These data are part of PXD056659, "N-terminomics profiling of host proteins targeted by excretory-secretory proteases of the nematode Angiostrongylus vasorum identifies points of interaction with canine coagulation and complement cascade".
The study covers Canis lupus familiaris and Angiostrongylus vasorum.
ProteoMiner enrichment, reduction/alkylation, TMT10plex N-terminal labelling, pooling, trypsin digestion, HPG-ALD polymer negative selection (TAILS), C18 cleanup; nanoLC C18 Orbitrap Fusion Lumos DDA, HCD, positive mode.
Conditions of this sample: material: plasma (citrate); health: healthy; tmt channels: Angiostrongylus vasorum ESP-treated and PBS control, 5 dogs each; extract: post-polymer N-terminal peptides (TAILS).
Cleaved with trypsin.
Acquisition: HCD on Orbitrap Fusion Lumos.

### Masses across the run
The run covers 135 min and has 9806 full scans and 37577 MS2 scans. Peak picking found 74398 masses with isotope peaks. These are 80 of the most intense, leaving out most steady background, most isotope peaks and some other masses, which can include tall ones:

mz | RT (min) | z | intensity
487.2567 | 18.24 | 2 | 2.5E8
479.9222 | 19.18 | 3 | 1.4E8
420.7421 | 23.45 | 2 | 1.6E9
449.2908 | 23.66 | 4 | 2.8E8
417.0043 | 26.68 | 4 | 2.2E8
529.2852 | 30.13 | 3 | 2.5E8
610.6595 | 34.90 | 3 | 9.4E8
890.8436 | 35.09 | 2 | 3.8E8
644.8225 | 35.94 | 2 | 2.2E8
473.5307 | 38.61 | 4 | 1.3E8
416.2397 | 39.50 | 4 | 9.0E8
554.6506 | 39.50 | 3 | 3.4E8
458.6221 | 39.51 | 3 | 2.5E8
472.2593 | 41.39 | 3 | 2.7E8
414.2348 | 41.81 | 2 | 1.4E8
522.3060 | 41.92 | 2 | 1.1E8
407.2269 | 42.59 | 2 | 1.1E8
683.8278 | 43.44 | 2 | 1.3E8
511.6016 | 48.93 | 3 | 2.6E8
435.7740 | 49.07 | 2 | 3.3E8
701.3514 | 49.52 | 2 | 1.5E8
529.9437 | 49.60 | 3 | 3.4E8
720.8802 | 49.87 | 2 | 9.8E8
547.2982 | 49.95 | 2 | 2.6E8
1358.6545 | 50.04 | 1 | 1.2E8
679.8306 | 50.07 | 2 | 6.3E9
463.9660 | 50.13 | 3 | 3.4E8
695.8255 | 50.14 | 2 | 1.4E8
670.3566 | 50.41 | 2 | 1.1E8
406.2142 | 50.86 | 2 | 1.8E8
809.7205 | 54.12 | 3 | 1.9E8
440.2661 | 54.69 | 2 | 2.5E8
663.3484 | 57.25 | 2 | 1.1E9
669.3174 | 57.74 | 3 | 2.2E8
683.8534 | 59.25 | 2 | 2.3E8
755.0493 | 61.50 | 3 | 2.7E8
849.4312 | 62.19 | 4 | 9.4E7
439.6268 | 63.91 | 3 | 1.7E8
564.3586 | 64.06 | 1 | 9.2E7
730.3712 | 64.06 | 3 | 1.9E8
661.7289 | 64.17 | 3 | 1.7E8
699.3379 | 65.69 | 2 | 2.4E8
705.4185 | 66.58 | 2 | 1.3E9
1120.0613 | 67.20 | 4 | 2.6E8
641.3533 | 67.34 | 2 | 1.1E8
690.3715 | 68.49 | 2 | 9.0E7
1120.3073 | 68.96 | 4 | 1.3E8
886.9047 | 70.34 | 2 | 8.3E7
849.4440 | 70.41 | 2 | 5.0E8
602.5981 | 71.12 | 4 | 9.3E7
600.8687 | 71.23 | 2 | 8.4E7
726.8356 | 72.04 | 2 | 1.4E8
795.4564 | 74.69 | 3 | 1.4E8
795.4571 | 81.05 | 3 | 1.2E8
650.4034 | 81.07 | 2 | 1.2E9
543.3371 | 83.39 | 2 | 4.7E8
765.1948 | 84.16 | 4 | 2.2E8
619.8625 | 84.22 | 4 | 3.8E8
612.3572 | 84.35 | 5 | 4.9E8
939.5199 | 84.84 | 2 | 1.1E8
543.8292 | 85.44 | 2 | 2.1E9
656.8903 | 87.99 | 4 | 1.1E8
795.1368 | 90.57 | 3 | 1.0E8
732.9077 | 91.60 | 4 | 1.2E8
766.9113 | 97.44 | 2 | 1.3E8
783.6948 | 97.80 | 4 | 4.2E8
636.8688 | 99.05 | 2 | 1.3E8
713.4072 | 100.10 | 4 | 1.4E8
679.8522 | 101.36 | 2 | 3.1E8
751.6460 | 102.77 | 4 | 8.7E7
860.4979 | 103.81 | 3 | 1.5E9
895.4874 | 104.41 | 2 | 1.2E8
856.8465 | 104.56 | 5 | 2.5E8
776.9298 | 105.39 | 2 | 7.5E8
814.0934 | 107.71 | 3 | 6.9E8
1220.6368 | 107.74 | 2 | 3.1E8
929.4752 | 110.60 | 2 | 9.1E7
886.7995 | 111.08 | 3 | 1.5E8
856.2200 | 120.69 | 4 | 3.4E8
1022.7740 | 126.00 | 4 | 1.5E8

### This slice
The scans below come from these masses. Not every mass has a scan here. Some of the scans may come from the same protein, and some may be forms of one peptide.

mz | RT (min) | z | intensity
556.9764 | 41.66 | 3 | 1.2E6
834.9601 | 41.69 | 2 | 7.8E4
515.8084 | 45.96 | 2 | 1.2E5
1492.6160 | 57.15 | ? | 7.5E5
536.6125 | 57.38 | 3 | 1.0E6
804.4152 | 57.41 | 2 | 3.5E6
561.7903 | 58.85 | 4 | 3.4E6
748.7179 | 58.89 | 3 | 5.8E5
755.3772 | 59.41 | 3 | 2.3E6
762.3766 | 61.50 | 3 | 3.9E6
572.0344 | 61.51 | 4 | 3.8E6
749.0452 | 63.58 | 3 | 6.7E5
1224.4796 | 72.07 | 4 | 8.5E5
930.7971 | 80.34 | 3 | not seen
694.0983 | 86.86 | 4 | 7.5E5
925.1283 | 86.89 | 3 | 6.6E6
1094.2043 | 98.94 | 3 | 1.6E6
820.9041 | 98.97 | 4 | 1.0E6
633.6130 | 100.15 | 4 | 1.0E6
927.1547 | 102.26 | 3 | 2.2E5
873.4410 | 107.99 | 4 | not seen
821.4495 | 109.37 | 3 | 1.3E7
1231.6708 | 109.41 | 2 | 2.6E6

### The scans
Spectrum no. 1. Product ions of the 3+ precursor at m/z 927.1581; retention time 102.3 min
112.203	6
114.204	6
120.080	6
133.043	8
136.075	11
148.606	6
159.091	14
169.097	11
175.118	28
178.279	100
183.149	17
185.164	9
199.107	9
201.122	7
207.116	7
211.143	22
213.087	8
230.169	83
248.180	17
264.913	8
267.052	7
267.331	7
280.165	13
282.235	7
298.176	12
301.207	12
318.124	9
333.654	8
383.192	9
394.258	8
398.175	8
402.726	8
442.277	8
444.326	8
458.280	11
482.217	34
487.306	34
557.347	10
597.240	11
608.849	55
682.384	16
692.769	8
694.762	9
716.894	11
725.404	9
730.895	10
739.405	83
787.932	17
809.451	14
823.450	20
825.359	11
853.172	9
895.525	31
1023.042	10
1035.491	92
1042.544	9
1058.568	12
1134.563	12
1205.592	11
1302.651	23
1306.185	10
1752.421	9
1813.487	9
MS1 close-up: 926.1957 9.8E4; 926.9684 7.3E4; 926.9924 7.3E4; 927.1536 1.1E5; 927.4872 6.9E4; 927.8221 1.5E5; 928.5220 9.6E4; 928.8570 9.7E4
Best candidate: [TMT6plex]-ALSK[TMT6plex]DQDFNPAVPLVEN[Deamidated]FC[Carbamidomethyl]R
ID confidence: confident
Could also be: n/a
From: Prothrombin (F2, A0A8C0PX10, Canis lupus)
Peak identities: 175.118 is y1, 482.217 is y3, 597.240 is y4, 825.359 is y6, 1035.491 is y8, 1134.563 is y9, 1205.592 is y10, 1302.651 is y11, 301.207 is b1, 487.306 is b5^2, 608.849 is b7^2, 682.384 is b8^2, 739.405 is b9^2, 787.932 is b10^2, 823.450 is b11^2, 318.124 is y2-17, 730.895 is b9-17^2, 169.097 is PA internal, 183.149 is PL-28 internal, 201.122 is LS internal, 211.143 is PL internal, 120.080 is imm. F, 133.043 is imm. C(cam), 230.169 is whole tag

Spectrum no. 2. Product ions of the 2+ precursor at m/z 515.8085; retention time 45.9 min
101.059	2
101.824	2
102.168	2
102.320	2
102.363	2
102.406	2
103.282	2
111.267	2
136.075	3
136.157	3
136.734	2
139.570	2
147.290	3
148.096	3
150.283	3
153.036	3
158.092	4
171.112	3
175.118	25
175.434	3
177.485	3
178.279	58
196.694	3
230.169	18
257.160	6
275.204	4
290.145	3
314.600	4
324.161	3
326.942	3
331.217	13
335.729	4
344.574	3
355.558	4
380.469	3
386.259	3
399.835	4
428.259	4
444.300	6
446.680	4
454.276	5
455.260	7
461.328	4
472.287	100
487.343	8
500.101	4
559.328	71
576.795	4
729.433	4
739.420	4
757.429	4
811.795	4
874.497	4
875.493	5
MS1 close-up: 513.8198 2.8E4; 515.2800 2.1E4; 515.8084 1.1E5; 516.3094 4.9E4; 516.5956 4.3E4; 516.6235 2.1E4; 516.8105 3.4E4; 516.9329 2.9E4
Best candidate: [TMT6plex]-TIDPTVR
ID confidence: probable
Could also be: n/a
From: Prothrombin (F2, A0A8C0PX10, Canis lupus)
Peak identities: 175.118 is y1, 472.287 is y4, 331.217 is b1, 444.300 is b2, 559.328 is b3, 757.429 is b5, 158.092 is y1-17, 257.160 is y2-17, 454.276 is y4-18, 455.260 is y4-17, 739.420 is b5-18, 729.433 is a5, 230.169 is whole tag

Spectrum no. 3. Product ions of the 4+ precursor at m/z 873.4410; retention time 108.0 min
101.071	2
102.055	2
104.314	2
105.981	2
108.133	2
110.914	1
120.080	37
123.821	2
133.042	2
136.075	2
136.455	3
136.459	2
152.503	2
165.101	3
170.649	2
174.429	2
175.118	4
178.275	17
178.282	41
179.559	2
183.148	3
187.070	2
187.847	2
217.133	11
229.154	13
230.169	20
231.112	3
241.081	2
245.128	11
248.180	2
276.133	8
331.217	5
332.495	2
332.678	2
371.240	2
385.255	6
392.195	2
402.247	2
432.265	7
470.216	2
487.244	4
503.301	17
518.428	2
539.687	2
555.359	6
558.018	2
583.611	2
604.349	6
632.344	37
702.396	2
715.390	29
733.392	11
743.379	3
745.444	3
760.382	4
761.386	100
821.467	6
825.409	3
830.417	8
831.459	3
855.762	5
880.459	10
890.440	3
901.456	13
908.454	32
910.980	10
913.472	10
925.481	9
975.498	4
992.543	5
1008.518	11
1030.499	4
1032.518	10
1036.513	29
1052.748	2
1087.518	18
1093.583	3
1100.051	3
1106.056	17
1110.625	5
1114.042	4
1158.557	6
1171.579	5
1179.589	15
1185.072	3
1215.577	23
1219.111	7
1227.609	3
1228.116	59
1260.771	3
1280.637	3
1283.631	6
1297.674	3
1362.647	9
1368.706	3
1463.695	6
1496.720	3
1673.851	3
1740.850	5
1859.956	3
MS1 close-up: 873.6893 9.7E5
Best candidate: [TMT6plex]-TTAEEFQPFFNEK[TMT6plex]TFGAGEADC[Carbamidomethyl]GLRPL
ID confidence: confident
Could also be: n/a
From: Prothrombin (F2, A0A8C0PX10, Canis lupus)
Peak identities: 229.154 is y2, 385.255 is y3, 555.359 is y5, 715.390 is y6, 830.417 is y7, 901.456 is y8, 1030.499 is y9, 1087.518 is y10, 1158.557 is y11, 1215.577 is y12, 1362.647 is y13, 1463.695 is y14, 910.980 is y15^2, 975.498 is y16^2, 1032.518 is y17^2, 1106.056 is y18^2, 1179.589 is y19^2, 1228.116 is y20^2, 331.217 is b1, 432.265 is b2, 503.301 is b3, 632.344 is b4, 761.386 is b5, 908.454 is b6, 1036.513 is b7, 1280.637 is b9, 1219.111 is y20-18^2, 1283.631 is y21-17^2, 743.379 is b5-18, 890.440 is b6-18, 604.349 is a4, 733.392 is a5, 880.459 is a6, 1008.518 is a7, 187.070 is GE internal, 217.133 is PF-28 internal, 245.128 is PF internal, 276.133 is FQ internal, 392.195 is PFF internal, 487.244 is C[Carbamidomethyl]GLR internal, 702.396 is NEK[TMT6plex]T internal, 992.543 is PFFNEK[TMT6plex] internal, 101.071 is imm. Q, 102.055 is imm. E, 120.080 is imm. F, 133.042 is imm. C(cam), 230.169 is whole tag

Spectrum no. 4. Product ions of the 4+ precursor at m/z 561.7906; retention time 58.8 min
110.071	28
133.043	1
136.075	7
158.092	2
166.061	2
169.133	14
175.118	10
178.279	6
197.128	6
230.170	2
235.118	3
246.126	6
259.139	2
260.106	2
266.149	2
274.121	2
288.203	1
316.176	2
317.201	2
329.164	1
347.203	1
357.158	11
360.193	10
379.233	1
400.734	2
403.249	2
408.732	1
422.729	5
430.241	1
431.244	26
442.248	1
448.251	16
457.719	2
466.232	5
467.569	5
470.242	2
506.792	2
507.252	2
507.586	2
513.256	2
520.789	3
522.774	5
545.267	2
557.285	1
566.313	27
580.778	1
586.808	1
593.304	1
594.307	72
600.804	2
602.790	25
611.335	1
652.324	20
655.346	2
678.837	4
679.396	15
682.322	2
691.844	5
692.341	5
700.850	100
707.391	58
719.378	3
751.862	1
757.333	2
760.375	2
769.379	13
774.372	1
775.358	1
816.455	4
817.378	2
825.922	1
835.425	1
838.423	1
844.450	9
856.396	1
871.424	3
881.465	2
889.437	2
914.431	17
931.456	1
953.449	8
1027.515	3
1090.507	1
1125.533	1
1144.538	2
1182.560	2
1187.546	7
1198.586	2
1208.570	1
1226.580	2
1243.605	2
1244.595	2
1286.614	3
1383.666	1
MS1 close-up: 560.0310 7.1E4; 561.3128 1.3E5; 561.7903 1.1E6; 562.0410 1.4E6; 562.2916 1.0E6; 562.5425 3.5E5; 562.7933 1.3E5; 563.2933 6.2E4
Best candidate: [TMT6plex]-SNYIHPVC[Carbamidomethyl]LPDRDTATR
ID confidence: confident
Could also be: n/a
From: Prothrombin (F2, A0A8C0PX10, Canis lupus)
Peak identities: 175.118 is y1, 347.203 is y3, 448.251 is y4, 719.378 is y6, 360.193 is y6^2, 931.456 is y8, 466.232 is y8^2, 522.774 is y9^2, 602.790 is y10^2, 652.324 is y11^2, 700.850 is y12^2, 467.569 is y12^3, 769.379 is y13^2, 513.256 is y13^3, 825.922 is y14^2, 317.201 is b1, 431.244 is b2, 594.307 is b3, 707.391 is b4, 844.450 is b5, 422.729 is b5^2, 520.789 is b7^2, 600.804 is b8^2, 158.092 is y1-17, 259.139 is y2-17, 430.241 is y4-18, 545.267 is y5-18, 817.378 is y7-17, 914.431 is y8-17, 457.719 is y8-17^2, 1027.515 is y9-17, 1187.546 is y10-17, 1286.614 is y11-17, 1383.666 is y12-17, 691.844 is y12-18^2, 692.341 is y12-17^2, 760.375 is y13-18^2, 403.249 is a2, 566.313 is a3, 679.396 is a4, 816.455 is a5, 557.285 is prec-18^4, 169.133 is PV-28 internal, 197.128 is PV internal, 235.118 is HP internal, 246.126 is C[Carbamidomethyl]L-28 internal, 260.106 is VC[Carbamidomethyl] internal, 274.121 is C[Carbamidomethyl]L internal, 357.158 is PVC[Carbamidomethyl] internal, 470.242 is PVC[Carbamidomethyl]L internal, 682.322 is PVC[Carbamidomethyl]LPD internal, 110.071 is imm. H, 133.043 is imm. C(cam), 136.075 is imm. Y, 230.170 is whole tag

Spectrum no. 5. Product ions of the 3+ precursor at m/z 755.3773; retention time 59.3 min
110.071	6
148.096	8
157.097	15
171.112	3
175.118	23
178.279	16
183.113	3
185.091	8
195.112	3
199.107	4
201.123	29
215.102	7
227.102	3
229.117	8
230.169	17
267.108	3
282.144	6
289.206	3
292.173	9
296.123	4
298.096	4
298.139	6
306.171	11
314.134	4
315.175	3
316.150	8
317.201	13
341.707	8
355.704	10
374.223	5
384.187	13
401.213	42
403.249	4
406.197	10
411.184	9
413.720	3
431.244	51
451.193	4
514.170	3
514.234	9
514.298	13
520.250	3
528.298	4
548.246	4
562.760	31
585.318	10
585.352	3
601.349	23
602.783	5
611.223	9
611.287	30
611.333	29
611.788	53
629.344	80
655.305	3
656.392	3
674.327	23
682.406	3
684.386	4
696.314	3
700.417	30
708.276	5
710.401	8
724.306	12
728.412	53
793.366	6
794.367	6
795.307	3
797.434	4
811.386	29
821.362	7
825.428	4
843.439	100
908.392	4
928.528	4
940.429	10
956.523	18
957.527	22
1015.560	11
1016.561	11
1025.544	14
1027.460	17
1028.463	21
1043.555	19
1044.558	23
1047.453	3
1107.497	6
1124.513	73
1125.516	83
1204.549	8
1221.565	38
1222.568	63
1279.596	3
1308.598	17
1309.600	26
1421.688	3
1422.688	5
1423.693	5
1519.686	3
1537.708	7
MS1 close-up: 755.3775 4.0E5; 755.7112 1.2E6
Best candidate: [TMT6plex]-SGGPTVN[Deamidated]LSPPSEHC[Carbamidomethyl]IPER
ID confidence: confident
Could also be: n/a
From: Prothrombin (F2, A0A8C0PX10, Canis lupus)
Peak identities: 175.118 is y1, 401.213 is y3, 514.298 is y4, 674.327 is y5, 811.386 is y6, 406.197 is y6^2, 940.429 is y7, 1027.460 is y8, 514.234 is y8^2, 1124.513 is y9, 562.760 is y9^2, 1221.565 is y10, 611.287 is y10^2, 1308.598 is y11, 1421.688 is y12, 317.201 is b1, 374.223 is b2, 431.244 is b3, 528.298 is b4, 629.344 is b5, 728.412 is b6, 843.439 is b7, 956.523 is b8, 1043.555 is b9, 384.187 is y3-17, 794.367 is y6-17, 1204.549 is y10-17, 1519.686 is y13-17, 611.333 is b5-18, 710.401 is b6-18, 825.428 is b7-18, 1025.544 is b9-18, 289.206 is a1, 403.249 is a3, 601.349 is a5, 700.417 is a6, 928.528 is a8, 1015.560 is a9, 157.097 is SP-28 internal, 171.112 is PT-28 internal, 183.113 is TV-18 internal, 185.091 is SP internal, 195.112 is PP internal, 199.107 is PT internal, 201.123 is TV internal, 215.102 is VN[Deamidated] internal, 227.102 is PE internal, 229.117 is N[Deamidated]L internal, 267.108 is EH internal, 282.144 is SPP internal, 296.123 is PSE-18 internal, 298.096 is HC[Carbamidomethyl] internal, 298.139 is TVN[Deamidated]-18 internal, 314.134 is PSE internal, 316.150 is TVN[Deamidated] internal, 411.184 is PPSE internal, 451.193 is PSEH internal, 514.170 is SEHC[Carbamidomethyl] internal, 548.246 is PPSEH internal, 611.223 is PSEHC[Carbamidomethyl] internal, 708.276 is PPSEHC[Carbamidomethyl] internal, 724.306 is PSEHC[Carbamidomethyl]I internal, 110.071 is imm. H, 230.169 is whole tag, 1016.561 is a9 isotope, 1028.463 is y8 isotope, 1044.558 is b9 isotope, 1125.516 is y9 isotope, 1309.600 is y11 isotope, 1422.688 is y12 isotope, 1423.693 is y12 2nd isotope

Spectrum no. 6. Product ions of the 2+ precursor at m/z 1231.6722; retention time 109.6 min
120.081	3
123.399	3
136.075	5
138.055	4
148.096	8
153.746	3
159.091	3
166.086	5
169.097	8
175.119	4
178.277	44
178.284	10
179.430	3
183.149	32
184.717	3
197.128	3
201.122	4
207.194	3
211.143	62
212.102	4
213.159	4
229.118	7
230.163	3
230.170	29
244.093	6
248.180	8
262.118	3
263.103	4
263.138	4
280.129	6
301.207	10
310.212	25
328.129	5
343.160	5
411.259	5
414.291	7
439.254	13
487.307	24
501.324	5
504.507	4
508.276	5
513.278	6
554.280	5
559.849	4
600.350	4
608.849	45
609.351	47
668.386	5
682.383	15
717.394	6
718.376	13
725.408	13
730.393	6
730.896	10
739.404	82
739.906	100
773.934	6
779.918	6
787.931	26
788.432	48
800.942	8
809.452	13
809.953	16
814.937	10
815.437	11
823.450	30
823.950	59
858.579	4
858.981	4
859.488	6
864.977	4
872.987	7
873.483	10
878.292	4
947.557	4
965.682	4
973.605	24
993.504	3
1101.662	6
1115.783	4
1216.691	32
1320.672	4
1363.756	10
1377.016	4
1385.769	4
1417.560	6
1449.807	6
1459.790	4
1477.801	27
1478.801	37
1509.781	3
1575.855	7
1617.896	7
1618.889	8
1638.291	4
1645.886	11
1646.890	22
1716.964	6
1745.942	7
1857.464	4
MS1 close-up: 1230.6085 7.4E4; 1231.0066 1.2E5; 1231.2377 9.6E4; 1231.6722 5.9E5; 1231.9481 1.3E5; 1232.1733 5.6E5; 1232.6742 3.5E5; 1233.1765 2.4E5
Compared with scan 1, the neutral mass is about 317.12 Da lighter. Recurring here: that scan's b1, b9^2, b10^2 and b11^2. Moved by the same mass: that scan's y8 to 718.376 (y6 here).
Best candidate: [TMT6plex]-ALSK[TMT6plex]DQDFNPAVPLVENF
ID confidence: confident
Could also be: n/a
From: Prothrombin (F2, A0A8C0PX10, Canis lupus)
Peak identities: 166.086 is y1, 280.129 is y2, 718.376 is y6, 301.207 is b1, 414.291 is b2, 501.324 is b3, 858.579 is b4, 973.605 is b5, 1101.662 is b6, 1216.691 is b7, 1363.756 is b8, 1477.801 is b9, 739.404 is b9^2, 787.931 is b10^2, 1645.886 is b11, 823.450 is b11^2, 872.987 is b12^2, 262.118 is y2-18, 263.103 is y2-17, 1459.790 is b9-18, 730.393 is b9-18^2, 730.896 is b9-17^2, 814.937 is b11-17^2, 1449.807 is a9, 1617.896 is a11, 310.212 is VPL internal, 343.160 is VEN internal, 439.254 is PLVE internal, 120.081 is imm. F, 230.170 is whole tag, 739.906 is b9^2 isotope, 788.432 is b10^2 isotope, 815.437 is b11-17^2 isotope, 823.950 is b11^2 isotope, 873.483 is b12^2 isotope, 1478.801 is b9 isotope, 1618.889 is a11 isotope

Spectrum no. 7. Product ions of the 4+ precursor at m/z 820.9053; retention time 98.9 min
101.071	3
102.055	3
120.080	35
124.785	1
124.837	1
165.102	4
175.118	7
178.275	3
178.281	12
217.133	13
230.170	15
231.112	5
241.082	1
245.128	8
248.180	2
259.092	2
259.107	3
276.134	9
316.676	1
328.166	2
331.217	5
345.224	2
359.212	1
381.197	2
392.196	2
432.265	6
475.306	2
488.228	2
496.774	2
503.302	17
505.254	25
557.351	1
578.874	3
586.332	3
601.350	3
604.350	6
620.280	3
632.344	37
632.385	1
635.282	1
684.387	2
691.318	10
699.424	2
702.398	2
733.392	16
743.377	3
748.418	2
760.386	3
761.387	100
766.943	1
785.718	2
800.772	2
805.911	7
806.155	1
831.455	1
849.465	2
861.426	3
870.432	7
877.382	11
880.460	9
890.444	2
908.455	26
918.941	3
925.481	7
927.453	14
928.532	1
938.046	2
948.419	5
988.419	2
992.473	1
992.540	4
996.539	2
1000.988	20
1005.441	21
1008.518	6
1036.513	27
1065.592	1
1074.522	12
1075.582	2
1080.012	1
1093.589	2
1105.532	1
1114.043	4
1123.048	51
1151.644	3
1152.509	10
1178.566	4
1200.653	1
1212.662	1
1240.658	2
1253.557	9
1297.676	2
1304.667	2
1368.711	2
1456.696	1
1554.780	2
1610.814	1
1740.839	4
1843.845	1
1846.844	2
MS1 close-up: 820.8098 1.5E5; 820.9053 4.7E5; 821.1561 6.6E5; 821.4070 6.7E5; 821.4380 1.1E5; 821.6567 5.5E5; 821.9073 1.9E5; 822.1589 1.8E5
Relative to scan 3, this peptide measures about 210.14 Da lighter. Recurring here: scan 3's b1, b2, b3, b4, b5, b6 and b7. Shifted by that mass: that scan's y3 to 175.118 (y1 here), y5 to 345.224 (y3 here), y6 to 505.254 (y4 here), y7 to 620.280 (y5 here), y8 to 691.318 (y6 here).
Best candidate: [TMT6plex]-TTAEEFQPFFNEK[TMT6plex]TFGAGEADC[Carbamidomethyl]GLR
ID confidence: confident
Could also be: n/a
From: Prothrombin (F2, A0A8C0PX10, Canis lupus)
Peak identities: 175.118 is y1, 345.224 is y3, 505.254 is y4, 620.280 is y5, 691.318 is y6, 877.382 is y8, 948.419 is y9, 1005.441 is y10, 1152.509 is y11, 1253.557 is y12, 1610.814 is y13, 805.911 is y13^2, 870.432 is y14^2, 927.453 is y15^2, 1000.988 is y16^2, 1074.522 is y17^2, 1123.048 is y18^2, 331.217 is b1, 432.265 is b2, 503.302 is b3, 632.344 is b4, 761.387 is b5, 908.455 is b6, 1036.513 is b7, 488.228 is y4-17, 988.419 is y10-17, 861.426 is y14-18^2, 918.941 is y15-17^2, 992.473 is y16-17^2, 1114.043 is y18-18^2, 1178.566 is y19-17^2, 743.377 is b5-18, 890.444 is b6-18, 475.306 is a3, 604.350 is a4, 733.392 is a5, 880.460 is a6, 1008.518 is a7, 217.133 is PF-28 internal, 241.082 is EE-18 internal, 245.128 is PF internal, 259.092 is EE internal, 276.134 is FQ internal, 392.196 is PFF internal, 601.350 is NEK[TMT6plex] internal, 635.282 is PFFNE internal, 702.398 is NEK[TMT6plex]T internal, 748.418 is FNEK[TMT6plex] internal, 992.540 is PFFNEK[TMT6plex] internal, 101.071 is imm. Q, 102.055 is imm. E, 120.080 is imm. F, 230.170 is whole tag

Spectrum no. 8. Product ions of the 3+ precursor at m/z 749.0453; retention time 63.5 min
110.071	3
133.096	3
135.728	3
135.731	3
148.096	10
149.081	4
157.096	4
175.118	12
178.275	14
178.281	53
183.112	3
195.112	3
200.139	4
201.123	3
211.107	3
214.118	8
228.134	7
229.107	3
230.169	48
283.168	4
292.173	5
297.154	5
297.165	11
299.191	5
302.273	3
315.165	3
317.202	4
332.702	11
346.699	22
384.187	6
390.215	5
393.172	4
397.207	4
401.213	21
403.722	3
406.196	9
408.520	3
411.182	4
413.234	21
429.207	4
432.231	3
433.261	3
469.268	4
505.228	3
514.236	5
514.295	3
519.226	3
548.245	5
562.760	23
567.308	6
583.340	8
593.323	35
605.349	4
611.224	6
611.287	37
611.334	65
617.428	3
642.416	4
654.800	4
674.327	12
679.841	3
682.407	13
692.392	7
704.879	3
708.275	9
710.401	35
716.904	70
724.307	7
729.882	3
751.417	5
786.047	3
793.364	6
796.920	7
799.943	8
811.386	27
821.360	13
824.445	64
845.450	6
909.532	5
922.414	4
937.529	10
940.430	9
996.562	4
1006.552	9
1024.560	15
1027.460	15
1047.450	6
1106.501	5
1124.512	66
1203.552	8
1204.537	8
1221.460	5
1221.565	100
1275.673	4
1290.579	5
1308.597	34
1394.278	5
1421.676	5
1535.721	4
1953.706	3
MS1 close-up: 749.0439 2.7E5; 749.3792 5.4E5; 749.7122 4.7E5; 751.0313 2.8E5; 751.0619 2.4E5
Compared with scan 5, the neutral mass is about 19.00 Da lighter. Shared peaks include that scan's y8, y8^2, y9, y9^2, y10, y10^2, y11 and y12. Shifted by that mass: scan 5's b7 to 824.445, b8 to 937.529, b9 to 1024.560.
Best candidate: [TMT6plex]-S[Dehydrated]GGPTVNLSPPSEHC[Carbamidomethyl]IPER
ID confidence: likely
Could also be: n/a
From: Prothrombin (F2, A0A8C0PX10, Canis lupus), if the peptide is right
Peak identities: 175.118 is y1, 401.213 is y3, 514.295 is y4, 674.327 is y5, 811.386 is y6, 406.196 is y6^2, 940.430 is y7, 1027.460 is y8, 514.236 is y8^2, 1124.512 is y9, 562.760 is y9^2, 1221.565 is y10, 611.287 is y10^2, 1308.597 is y11, 654.800 is y11^2, 1421.676 is y12, 1535.721 is y13, 299.191 is b1, 413.234 is b3, 611.334 is b5, 710.401 is b6, 824.445 is b7, 937.529 is b8, 1024.560 is b9, 384.187 is y3-17, 922.414 is y7-18, 505.228 is y8-18^2, 1106.501 is y9-18, 1203.552 is y10-18, 1204.537 is y10-17, 1290.579 is y11-18, 593.323 is b5-18, 692.392 is b6-18, 1006.552 is b9-18, 583.340 is a5, 682.407 is a6, 909.532 is a8, 996.562 is a9, 183.112 is TV-18 internal, 195.112 is PP internal, 200.139 is NL-28 internal, 201.123 is TV internal, 214.118 is VN internal, 228.134 is NL internal, 297.154 is TVN-18 internal, 315.165 is TVN internal, 411.182 is HC[Carbamidomethyl]I internal, 548.245 is PPSEH internal, 611.224 is PSEHC[Carbamidomethyl] internal, 708.275 is PPSEHC[Carbamidomethyl] internal, 724.307 is PSEHC[Carbamidomethyl]I internal, 110.071 is imm. H, 230.169 is whole tag

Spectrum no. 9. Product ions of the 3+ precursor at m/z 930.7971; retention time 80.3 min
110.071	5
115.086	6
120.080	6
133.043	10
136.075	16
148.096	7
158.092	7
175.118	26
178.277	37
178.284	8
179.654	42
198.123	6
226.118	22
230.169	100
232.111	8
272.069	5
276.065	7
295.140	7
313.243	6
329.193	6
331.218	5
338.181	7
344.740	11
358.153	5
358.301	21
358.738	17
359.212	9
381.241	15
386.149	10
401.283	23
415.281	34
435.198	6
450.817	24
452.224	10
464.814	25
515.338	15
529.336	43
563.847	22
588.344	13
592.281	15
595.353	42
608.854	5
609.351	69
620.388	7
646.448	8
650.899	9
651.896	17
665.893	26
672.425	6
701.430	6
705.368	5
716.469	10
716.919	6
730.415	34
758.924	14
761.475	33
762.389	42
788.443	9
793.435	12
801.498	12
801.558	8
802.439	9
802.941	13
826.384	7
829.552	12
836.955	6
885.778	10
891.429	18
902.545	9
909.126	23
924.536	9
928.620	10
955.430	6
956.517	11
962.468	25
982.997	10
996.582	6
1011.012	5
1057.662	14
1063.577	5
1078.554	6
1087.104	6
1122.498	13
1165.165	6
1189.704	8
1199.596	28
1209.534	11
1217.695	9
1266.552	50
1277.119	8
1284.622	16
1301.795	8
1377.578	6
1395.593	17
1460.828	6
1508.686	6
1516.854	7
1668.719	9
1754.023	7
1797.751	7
Best candidate: [TMT6plex]-EK[TMT6plex]LVEC[Carbamidomethyl]LEGSC[Carbamidomethyl]AEGLGM[Oxidation]NYR selected as M+1
ID confidence: confident
Could also be: n/a
From: Prothrombin (F2, A0A8C0PX10, Canis lupus)
Peak identities: 175.118 is y1, 338.181 is y2, 452.224 is y3, 826.384 is y7, 955.430 is y8, 359.212 is b1, 716.469 is b2, 358.738 is b2^2, 829.552 is b3, 415.281 is b3^2, 928.620 is b4, 464.814 is b4^2, 1057.662 is b5, 529.336 is b5^2, 1217.695 is b6, 609.351 is b6^2, 665.893 is b7^2, 730.415 is b8^2, 1516.854 is b9, 758.924 is b9^2, 802.439 is b10^2, 1011.012 is b14^2, 158.092 is y1-17, 435.198 is y3-17, 592.281 is y5-64, 705.368 is y6-64, 762.389 is y7-64, 891.429 is y8-64, 962.468 is y9-64, 1122.498 is y10-64, 1209.534 is y11-64, 1266.552 is y12-64, 1395.593 is y13-64, 1508.686 is y14-64, 1797.751 is y16-64, 793.435 is b10-18^2, 331.218 is a1, 801.558 is a3, 1189.704 is a6, 909.126 is prec-64^3, 133.043 is imm. C(cam), 136.075 is imm. Y, 230.169 is whole tag, 802.941 is b10^2 isotope

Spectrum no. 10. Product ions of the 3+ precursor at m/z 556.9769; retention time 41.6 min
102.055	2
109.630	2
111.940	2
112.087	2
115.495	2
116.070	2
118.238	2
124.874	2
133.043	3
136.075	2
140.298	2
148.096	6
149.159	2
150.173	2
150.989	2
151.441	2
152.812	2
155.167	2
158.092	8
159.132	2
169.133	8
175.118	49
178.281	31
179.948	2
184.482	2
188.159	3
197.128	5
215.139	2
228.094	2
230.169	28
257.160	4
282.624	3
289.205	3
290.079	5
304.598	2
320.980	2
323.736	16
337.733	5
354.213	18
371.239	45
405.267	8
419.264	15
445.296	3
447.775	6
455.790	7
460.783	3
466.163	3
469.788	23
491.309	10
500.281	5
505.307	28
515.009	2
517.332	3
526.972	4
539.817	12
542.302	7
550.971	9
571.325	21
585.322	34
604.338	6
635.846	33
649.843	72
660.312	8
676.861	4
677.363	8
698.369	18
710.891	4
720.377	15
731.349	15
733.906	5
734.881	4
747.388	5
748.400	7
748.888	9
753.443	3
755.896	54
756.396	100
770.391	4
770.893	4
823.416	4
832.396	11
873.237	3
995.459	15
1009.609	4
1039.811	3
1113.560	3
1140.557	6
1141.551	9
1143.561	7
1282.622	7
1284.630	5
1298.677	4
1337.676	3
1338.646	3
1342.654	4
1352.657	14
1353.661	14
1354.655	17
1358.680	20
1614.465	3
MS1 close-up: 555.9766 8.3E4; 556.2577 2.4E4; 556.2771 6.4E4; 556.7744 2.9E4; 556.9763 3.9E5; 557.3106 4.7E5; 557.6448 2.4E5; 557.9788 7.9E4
Best candidate: [TMT6plex]-SK[TMT6plex]YTAC[Carbamidomethyl]EPVR
ID confidence: confident
Could also be: n/a
From: Prothrombin (F2, A0A8C0PX10, Canis lupus)
Peak identities: 175.118 is y1, 371.239 is y3, 500.281 is y4, 660.312 is y5, 731.349 is y6, 832.396 is y7, 995.459 is y8, 676.861 is y9^2, 337.733 is b2^2, 419.264 is b3^2, 469.788 is b4^2, 1009.609 is b5, 505.307 is b5^2, 585.322 is b6^2, 1298.677 is b7, 649.843 is b7^2, 698.369 is b8^2, 158.092 is y1-17, 257.160 is y2-17, 354.213 is y3-17, 460.783 is b4-18^2, 289.205 is a1, 550.971 is prec-18^3, 102.055 is imm. E, 112.087 is imm. R-17, 133.043 is imm. C(cam), 136.075 is imm. Y, 230.169 is whole tag

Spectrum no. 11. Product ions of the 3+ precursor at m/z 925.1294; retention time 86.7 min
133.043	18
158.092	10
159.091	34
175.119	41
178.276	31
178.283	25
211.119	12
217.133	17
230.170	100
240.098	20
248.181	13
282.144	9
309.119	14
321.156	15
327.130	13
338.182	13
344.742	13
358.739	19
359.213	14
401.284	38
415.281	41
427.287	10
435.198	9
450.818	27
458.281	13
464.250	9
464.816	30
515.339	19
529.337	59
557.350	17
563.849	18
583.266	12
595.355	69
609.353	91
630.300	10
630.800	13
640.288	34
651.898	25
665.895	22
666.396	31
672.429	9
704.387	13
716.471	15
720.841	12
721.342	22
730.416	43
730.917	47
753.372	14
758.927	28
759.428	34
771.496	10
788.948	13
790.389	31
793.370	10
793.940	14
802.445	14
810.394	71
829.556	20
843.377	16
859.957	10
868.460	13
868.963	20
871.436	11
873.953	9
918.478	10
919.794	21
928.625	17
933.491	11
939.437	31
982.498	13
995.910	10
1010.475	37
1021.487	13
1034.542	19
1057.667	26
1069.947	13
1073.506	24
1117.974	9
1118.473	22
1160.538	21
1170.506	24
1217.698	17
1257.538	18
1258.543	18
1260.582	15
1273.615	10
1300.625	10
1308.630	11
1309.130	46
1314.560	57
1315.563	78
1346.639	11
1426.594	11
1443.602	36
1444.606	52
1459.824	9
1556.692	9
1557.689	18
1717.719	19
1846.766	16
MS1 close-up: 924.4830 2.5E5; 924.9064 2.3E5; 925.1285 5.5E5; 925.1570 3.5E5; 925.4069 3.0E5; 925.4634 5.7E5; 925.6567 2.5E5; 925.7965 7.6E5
Best candidate: [TMT6plex]-EK[TMT6plex]LVEC[Carbamidomethyl]LEGSC[Carbamidomethyl]AEGLGMNYR
ID confidence: confident
Could also be: n/a
From: Prothrombin (F2, A0A8C0PX10, Canis lupus)
Peak identities: 175.119 is y1, 338.182 is y2, 583.266 is y4, 640.288 is y5, 753.372 is y6, 810.394 is y7, 939.437 is y8, 1010.475 is y9, 1170.506 is y10, 1257.538 is y11, 1314.560 is y12, 1443.602 is y13, 1556.692 is y14, 359.213 is b1, 716.471 is b2, 358.739 is b2^2, 829.556 is b3, 415.281 is b3^2, 928.625 is b4, 464.816 is b4^2, 1057.667 is b5, 529.337 is b5^2, 1217.698 is b6, 609.353 is b6^2, 665.895 is b7^2, 1459.824 is b8, 730.416 is b8^2, 758.927 is b9^2, 802.445 is b10^2, 982.498 is b13^2, 158.092 is y1-17, 321.156 is y2-17, 435.198 is y3-17, 793.370 is y7-17, 873.953 is b11-17^2, 133.043 is imm. C(cam), 230.170 is whole tag, 666.396 is b7^2 isotope, 730.917 is b8^2 isotope, 759.428 is b9^2 isotope, 1258.543 is y11 isotope, 1315.563 is y12 isotope, 1444.606 is y13 isotope

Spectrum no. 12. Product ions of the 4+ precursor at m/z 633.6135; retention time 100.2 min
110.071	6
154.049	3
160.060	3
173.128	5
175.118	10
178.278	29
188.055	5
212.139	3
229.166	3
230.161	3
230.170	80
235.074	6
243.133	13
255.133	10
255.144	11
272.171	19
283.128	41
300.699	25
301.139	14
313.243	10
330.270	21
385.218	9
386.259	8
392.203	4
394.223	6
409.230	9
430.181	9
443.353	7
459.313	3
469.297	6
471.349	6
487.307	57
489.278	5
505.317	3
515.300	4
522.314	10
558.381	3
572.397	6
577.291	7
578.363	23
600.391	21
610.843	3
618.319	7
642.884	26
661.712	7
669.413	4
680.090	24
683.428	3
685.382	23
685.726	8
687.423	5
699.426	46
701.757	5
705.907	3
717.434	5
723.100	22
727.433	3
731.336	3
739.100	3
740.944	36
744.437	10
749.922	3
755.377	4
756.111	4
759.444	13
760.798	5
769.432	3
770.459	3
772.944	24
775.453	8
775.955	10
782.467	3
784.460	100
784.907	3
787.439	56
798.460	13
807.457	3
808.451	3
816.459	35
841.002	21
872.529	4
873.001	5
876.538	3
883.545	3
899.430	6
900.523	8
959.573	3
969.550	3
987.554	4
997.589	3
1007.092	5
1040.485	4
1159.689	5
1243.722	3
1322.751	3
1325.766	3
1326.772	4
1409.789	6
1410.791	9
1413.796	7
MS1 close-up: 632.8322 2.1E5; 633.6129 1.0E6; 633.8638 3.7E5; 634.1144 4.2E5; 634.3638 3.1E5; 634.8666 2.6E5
Best candidate: [TMT6plex]-SIEK[Succinyl]ISM[Oxidation]LEK[TMT6plex]IYIHPR
ID confidence: probable
Could also be: n/a
From: Prothrombin (F2, A0A8C0PX10, Canis lupus)
Peak identities: 175.118 is y1, 272.171 is y2, 409.230 is y3, 522.314 is y4, 685.382 is y5, 798.460 is y6, 578.363 is y7^2, 642.884 is y8^2, 699.426 is y9^2, 772.944 is y10^2, 816.459 is y11^2, 873.001 is y12^2, 787.439 is b4, 394.223 is b4^2, 900.523 is b5, 987.554 is b6, 255.144 is y2-17, 392.203 is y3-17, 740.944 is y10-64^2, 784.460 is y11-64^2, 807.457 is y11-18^2, 841.002 is y12-64^2, 769.432 is b4-18, 385.218 is b4-18^2, 969.550 is b6-18, 759.444 is a4, 872.529 is a5, 600.391 is LEK[TMT6plex] internal, 110.071 is imm. H, 230.170 is whole tag

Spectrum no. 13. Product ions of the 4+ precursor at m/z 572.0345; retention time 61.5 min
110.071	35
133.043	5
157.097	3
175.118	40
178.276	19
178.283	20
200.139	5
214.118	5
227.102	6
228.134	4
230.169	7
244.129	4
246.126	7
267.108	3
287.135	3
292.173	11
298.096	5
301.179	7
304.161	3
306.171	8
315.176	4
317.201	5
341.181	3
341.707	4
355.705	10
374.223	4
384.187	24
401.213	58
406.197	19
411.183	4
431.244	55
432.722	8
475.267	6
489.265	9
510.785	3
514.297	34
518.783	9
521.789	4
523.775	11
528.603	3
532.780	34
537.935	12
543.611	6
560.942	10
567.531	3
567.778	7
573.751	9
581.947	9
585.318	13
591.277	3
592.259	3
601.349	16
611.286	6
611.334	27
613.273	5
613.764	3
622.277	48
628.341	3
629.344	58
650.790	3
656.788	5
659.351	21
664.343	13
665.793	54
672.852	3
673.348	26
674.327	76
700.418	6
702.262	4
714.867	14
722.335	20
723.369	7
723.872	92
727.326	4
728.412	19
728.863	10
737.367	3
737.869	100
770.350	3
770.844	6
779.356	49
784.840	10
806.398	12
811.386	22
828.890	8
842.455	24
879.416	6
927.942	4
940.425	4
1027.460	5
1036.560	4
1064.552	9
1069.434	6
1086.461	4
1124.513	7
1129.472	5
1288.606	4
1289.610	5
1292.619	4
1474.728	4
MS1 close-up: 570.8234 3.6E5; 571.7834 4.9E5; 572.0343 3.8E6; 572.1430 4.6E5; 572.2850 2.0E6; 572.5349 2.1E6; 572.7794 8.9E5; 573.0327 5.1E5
Best candidate: unidentified

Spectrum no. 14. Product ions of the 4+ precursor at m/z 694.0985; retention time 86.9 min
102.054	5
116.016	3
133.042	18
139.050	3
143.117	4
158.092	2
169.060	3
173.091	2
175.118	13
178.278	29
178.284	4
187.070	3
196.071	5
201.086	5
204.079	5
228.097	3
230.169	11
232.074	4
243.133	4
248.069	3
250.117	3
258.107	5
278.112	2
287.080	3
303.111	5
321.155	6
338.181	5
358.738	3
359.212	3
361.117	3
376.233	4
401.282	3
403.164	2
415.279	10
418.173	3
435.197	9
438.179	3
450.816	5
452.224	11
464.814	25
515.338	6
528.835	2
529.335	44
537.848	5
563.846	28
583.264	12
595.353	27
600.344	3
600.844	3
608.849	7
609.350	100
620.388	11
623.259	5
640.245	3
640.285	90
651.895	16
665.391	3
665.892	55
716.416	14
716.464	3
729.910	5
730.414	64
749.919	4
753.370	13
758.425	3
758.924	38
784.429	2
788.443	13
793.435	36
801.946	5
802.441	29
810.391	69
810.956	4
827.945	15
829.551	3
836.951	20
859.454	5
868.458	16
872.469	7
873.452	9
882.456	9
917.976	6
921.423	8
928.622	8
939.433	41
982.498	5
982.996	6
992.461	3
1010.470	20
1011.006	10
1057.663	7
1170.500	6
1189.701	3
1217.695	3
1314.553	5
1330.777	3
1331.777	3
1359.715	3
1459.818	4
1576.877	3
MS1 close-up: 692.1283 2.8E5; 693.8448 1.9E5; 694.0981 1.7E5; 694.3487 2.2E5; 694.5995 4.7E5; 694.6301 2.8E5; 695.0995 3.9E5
Same neutral mass as scan 11, in a different charge state and at about the same time. Recurring here: scan 11's y4, y5, y6, y7, y8, y9, y10 and y12.
Best candidate: [TMT6plex]-EK[TMT6plex]LVEC[Carbamidomethyl]LEGSC[Carbamidomethyl]AEGLGMNYR
ID confidence: confident
Could also be: n/a
From: Prothrombin (F2, A0A8C0PX10, Canis lupus)
Peak identities: 175.118 is y1, 338.181 is y2, 452.224 is y3, 583.264 is y4, 640.285 is y5, 753.370 is y6, 810.391 is y7, 939.433 is y8, 1010.470 is y9, 1170.500 is y10, 1314.553 is y12, 359.212 is b1, 716.464 is b2, 358.738 is b2^2, 829.551 is b3, 415.279 is b3^2, 928.622 is b4, 464.814 is b4^2, 1057.663 is b5, 529.335 is b5^2, 1217.695 is b6, 609.350 is b6^2, 1330.777 is b7, 665.892 is b7^2, 1459.818 is b8, 730.414 is b8^2, 758.924 is b9^2, 802.441 is b10^2, 882.456 is b11^2, 917.976 is b12^2, 982.498 is b13^2, 1011.006 is b14^2, 158.092 is y1-17, 321.155 is y2-17, 435.197 is y3-17, 623.259 is y5-17, 921.423 is y8-18, 992.461 is y9-18, 600.344 is b6-18^2, 749.919 is b9-18^2, 793.435 is b10-18^2, 873.452 is b11-18^2, 1189.701 is a6, 169.060 is EG-18 internal, 173.091 is AE-28 internal, 187.070 is EG internal, 201.086 is AE internal, 204.079 is C[Carbamidomethyl]A-28 internal, 232.074 is C[Carbamidomethyl]A internal, 243.133 is LE internal, 248.069 is SC[Carbamidomethyl] internal, 250.117 is NY-28 internal, 258.107 is AEG internal, 278.112 is NY internal, 303.111 is GMN internal, 361.117 is C[Carbamidomethyl]AE internal, 403.164 is EC[Carbamidomethyl]L internal, 102.054 is imm. E, 133.042 is imm. C(cam), 230.169 is whole tag, 600.844 is b6-18^2 isotope, 982.996 is b13^2 isotope, 1331.777 is b7 isotope

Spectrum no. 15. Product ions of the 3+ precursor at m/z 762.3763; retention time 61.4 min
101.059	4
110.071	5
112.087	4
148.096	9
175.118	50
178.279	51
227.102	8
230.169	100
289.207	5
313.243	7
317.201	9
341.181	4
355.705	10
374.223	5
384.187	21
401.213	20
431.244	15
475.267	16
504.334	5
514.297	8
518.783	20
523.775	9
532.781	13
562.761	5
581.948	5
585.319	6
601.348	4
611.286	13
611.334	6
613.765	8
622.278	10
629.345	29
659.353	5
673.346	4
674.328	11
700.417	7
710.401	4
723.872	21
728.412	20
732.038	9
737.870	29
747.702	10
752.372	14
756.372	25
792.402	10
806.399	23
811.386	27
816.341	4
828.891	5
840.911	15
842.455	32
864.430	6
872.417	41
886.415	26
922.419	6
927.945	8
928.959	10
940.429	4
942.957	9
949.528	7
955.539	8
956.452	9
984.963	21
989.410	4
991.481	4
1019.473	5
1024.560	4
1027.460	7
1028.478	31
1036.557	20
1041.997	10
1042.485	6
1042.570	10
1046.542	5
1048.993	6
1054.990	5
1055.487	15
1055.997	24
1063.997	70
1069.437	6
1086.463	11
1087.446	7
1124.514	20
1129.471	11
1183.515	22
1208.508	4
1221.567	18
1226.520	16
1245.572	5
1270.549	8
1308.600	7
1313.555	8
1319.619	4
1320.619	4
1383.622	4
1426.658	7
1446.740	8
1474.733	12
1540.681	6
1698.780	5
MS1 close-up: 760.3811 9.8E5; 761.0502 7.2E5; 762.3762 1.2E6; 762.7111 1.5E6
Best candidate: no reliable match

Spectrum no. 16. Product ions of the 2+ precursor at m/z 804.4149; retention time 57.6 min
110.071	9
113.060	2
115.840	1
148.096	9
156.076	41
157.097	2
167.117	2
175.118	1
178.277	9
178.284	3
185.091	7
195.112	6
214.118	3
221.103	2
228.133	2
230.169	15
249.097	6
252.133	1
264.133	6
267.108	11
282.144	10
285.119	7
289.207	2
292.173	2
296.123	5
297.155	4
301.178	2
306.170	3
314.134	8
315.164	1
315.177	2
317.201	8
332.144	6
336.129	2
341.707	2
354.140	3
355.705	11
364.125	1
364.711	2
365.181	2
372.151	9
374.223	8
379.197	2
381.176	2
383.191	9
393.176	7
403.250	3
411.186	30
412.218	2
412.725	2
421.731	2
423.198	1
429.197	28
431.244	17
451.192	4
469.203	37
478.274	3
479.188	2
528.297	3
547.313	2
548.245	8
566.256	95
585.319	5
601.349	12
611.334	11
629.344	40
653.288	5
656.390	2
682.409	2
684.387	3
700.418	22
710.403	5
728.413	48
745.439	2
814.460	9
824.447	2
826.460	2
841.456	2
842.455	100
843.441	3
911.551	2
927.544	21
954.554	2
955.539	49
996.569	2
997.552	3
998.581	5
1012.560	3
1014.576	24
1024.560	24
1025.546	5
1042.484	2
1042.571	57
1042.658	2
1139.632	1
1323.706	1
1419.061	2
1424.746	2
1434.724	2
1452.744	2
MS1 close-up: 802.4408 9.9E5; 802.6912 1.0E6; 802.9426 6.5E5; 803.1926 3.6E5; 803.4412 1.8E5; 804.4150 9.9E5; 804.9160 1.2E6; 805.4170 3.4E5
Relative to scan 5, this peptide measures about 656.29 Da lighter. Recurring here: scan 5's b1, b2, b3, b4, b5 and b6.
Best candidate: [TMT6plex]-SGGPTVNLSPPSEH
ID confidence: confident
Could also be: n/a
From: Prothrombin (F2, A0A8C0PX10, Canis lupus)
Peak identities: 156.076 is y1, 285.119 is y2, 372.151 is y3, 469.203 is y4, 566.256 is y5, 653.288 is y6, 317.201 is b1, 374.223 is b2, 431.244 is b3, 528.297 is b4, 629.344 is b5, 728.413 is b6, 842.455 is b7, 955.539 is b8, 1042.571 is b9, 1139.632 is b10, 1323.706 is b12, 1452.744 is b13, 267.108 is y2-18, 354.140 is y3-18, 451.192 is y4-18, 548.245 is y5-18, 611.334 is b5-18, 710.403 is b6-18, 824.447 is b7-18, 1024.560 is b9-18, 1025.546 is b9-17, 289.207 is a1, 403.250 is a3, 601.349 is a5, 700.418 is a6, 814.460 is a7, 927.544 is a8, 1014.576 is a9, 157.097 is SP-28 internal, 167.117 is PP-28 internal, 185.091 is SP internal, 195.112 is PP internal, 214.118 is VN internal, 228.133 is NL internal, 264.133 is SPP-18 internal, 282.144 is SPP internal, 296.123 is PSE-18 internal, 297.155 is TVN-18 internal, 314.134 is PSE internal, 315.164 is TVN internal, 411.186 is PPSE internal, 412.218 is PTVN internal, 110.071 is imm. H, 230.169 is whole tag

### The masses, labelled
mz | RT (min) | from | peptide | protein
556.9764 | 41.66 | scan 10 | [TMT6plex]-SK[TMT6plex]YTAC[Carbamidomethyl]EPVR | Prothrombin (A0A8C0PX10)
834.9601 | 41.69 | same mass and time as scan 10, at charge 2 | [TMT6plex]-SK[TMT6plex]YTAC[Carbamidomethyl]EPVR | Prothrombin (A0A8C0PX10)
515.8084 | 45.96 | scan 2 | [TMT6plex]-TIDPTVR | Prothrombin (A0A8C0PX10)
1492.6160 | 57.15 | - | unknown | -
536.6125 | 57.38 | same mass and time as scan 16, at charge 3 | [TMT6plex]-SGGPTVNLSPPSEH | Prothrombin (A0A8C0PX10)
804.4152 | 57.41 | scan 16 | [TMT6plex]-SGGPTVNLSPPSEH | Prothrombin (A0A8C0PX10)
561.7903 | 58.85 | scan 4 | [TMT6plex]-SNYIHPVC[Carbamidomethyl]LPDRDTATR | Prothrombin (A0A8C0PX10)
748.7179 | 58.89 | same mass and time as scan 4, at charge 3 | [TMT6plex]-SNYIHPVC[Carbamidomethyl]LPDRDTATR | Prothrombin (A0A8C0PX10)
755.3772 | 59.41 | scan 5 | [TMT6plex]-SGGPTVN[Deamidated]LSPPSEHC[Carbamidomethyl]IPER | Prothrombin (A0A8C0PX10)
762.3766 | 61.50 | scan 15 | unknown | -
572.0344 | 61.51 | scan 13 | unknown | -
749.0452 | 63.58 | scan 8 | [TMT6plex]-S[Dehydrated]GGPTVNLSPPSEHC[Carbamidomethyl]IPER (uncertain) | Prothrombin (A0A8C0PX10), if the peptide is right
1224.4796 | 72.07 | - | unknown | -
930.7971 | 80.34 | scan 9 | [TMT6plex]-EK[TMT6plex]LVEC[Carbamidomethyl]LEGSC[Carbamidomethyl]AEGLGM[Oxidation]NYR selected as M+1 | Prothrombin (A0A8C0PX10)
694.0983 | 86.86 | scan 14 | [TMT6plex]-EK[TMT6plex]LVEC[Carbamidomethyl]LEGSC[Carbamidomethyl]AEGLGMNYR | Prothrombin (A0A8C0PX10)
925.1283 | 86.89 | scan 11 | [TMT6plex]-EK[TMT6plex]LVEC[Carbamidomethyl]LEGSC[Carbamidomethyl]AEGLGMNYR | Prothrombin (A0A8C0PX10)
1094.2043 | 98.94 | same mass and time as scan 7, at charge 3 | [TMT6plex]-TTAEEFQPFFNEK[TMT6plex]TFGAGEADC[Carbamidomethyl]GLR | Prothrombin (A0A8C0PX10)
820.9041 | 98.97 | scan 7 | [TMT6plex]-TTAEEFQPFFNEK[TMT6plex]TFGAGEADC[Carbamidomethyl]GLR | Prothrombin (A0A8C0PX10)
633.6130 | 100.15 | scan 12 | [TMT6plex]-SIEK[Succinyl]ISM[Oxidation]LEK[TMT6plex]IYIHPR | Prothrombin (A0A8C0PX10)
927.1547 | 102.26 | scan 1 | [TMT6plex]-ALSK[TMT6plex]DQDFNPAVPLVEN[Deamidated]FC[Carbamidomethyl]R | Prothrombin (A0A8C0PX10)
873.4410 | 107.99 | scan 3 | [TMT6plex]-TTAEEFQPFFNEK[TMT6plex]TFGAGEADC[Carbamidomethyl]GLRPL | Prothrombin (A0A8C0PX10)
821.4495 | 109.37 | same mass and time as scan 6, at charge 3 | [TMT6plex]-ALSK[TMT6plex]DQDFNPAVPLVENF | Prothrombin (A0A8C0PX10)
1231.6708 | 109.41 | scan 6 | [TMT6plex]-ALSK[TMT6plex]DQDFNPAVPLVENF | Prothrombin (A0A8C0PX10)

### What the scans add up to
- Scans 1, 2, 3, 4, 5, 6, 7, 9, 10, 11, 12, 14 and 16: 11 peptides of Prothrombin (F2, A0A8C0PX10, Canis lupus). These scans cover residues 84-93, 97-116, 170-176, 199-217, 244-263, 314-340, 436-451 and 474-490 of its 621 residues. Scan 8 may belong here too.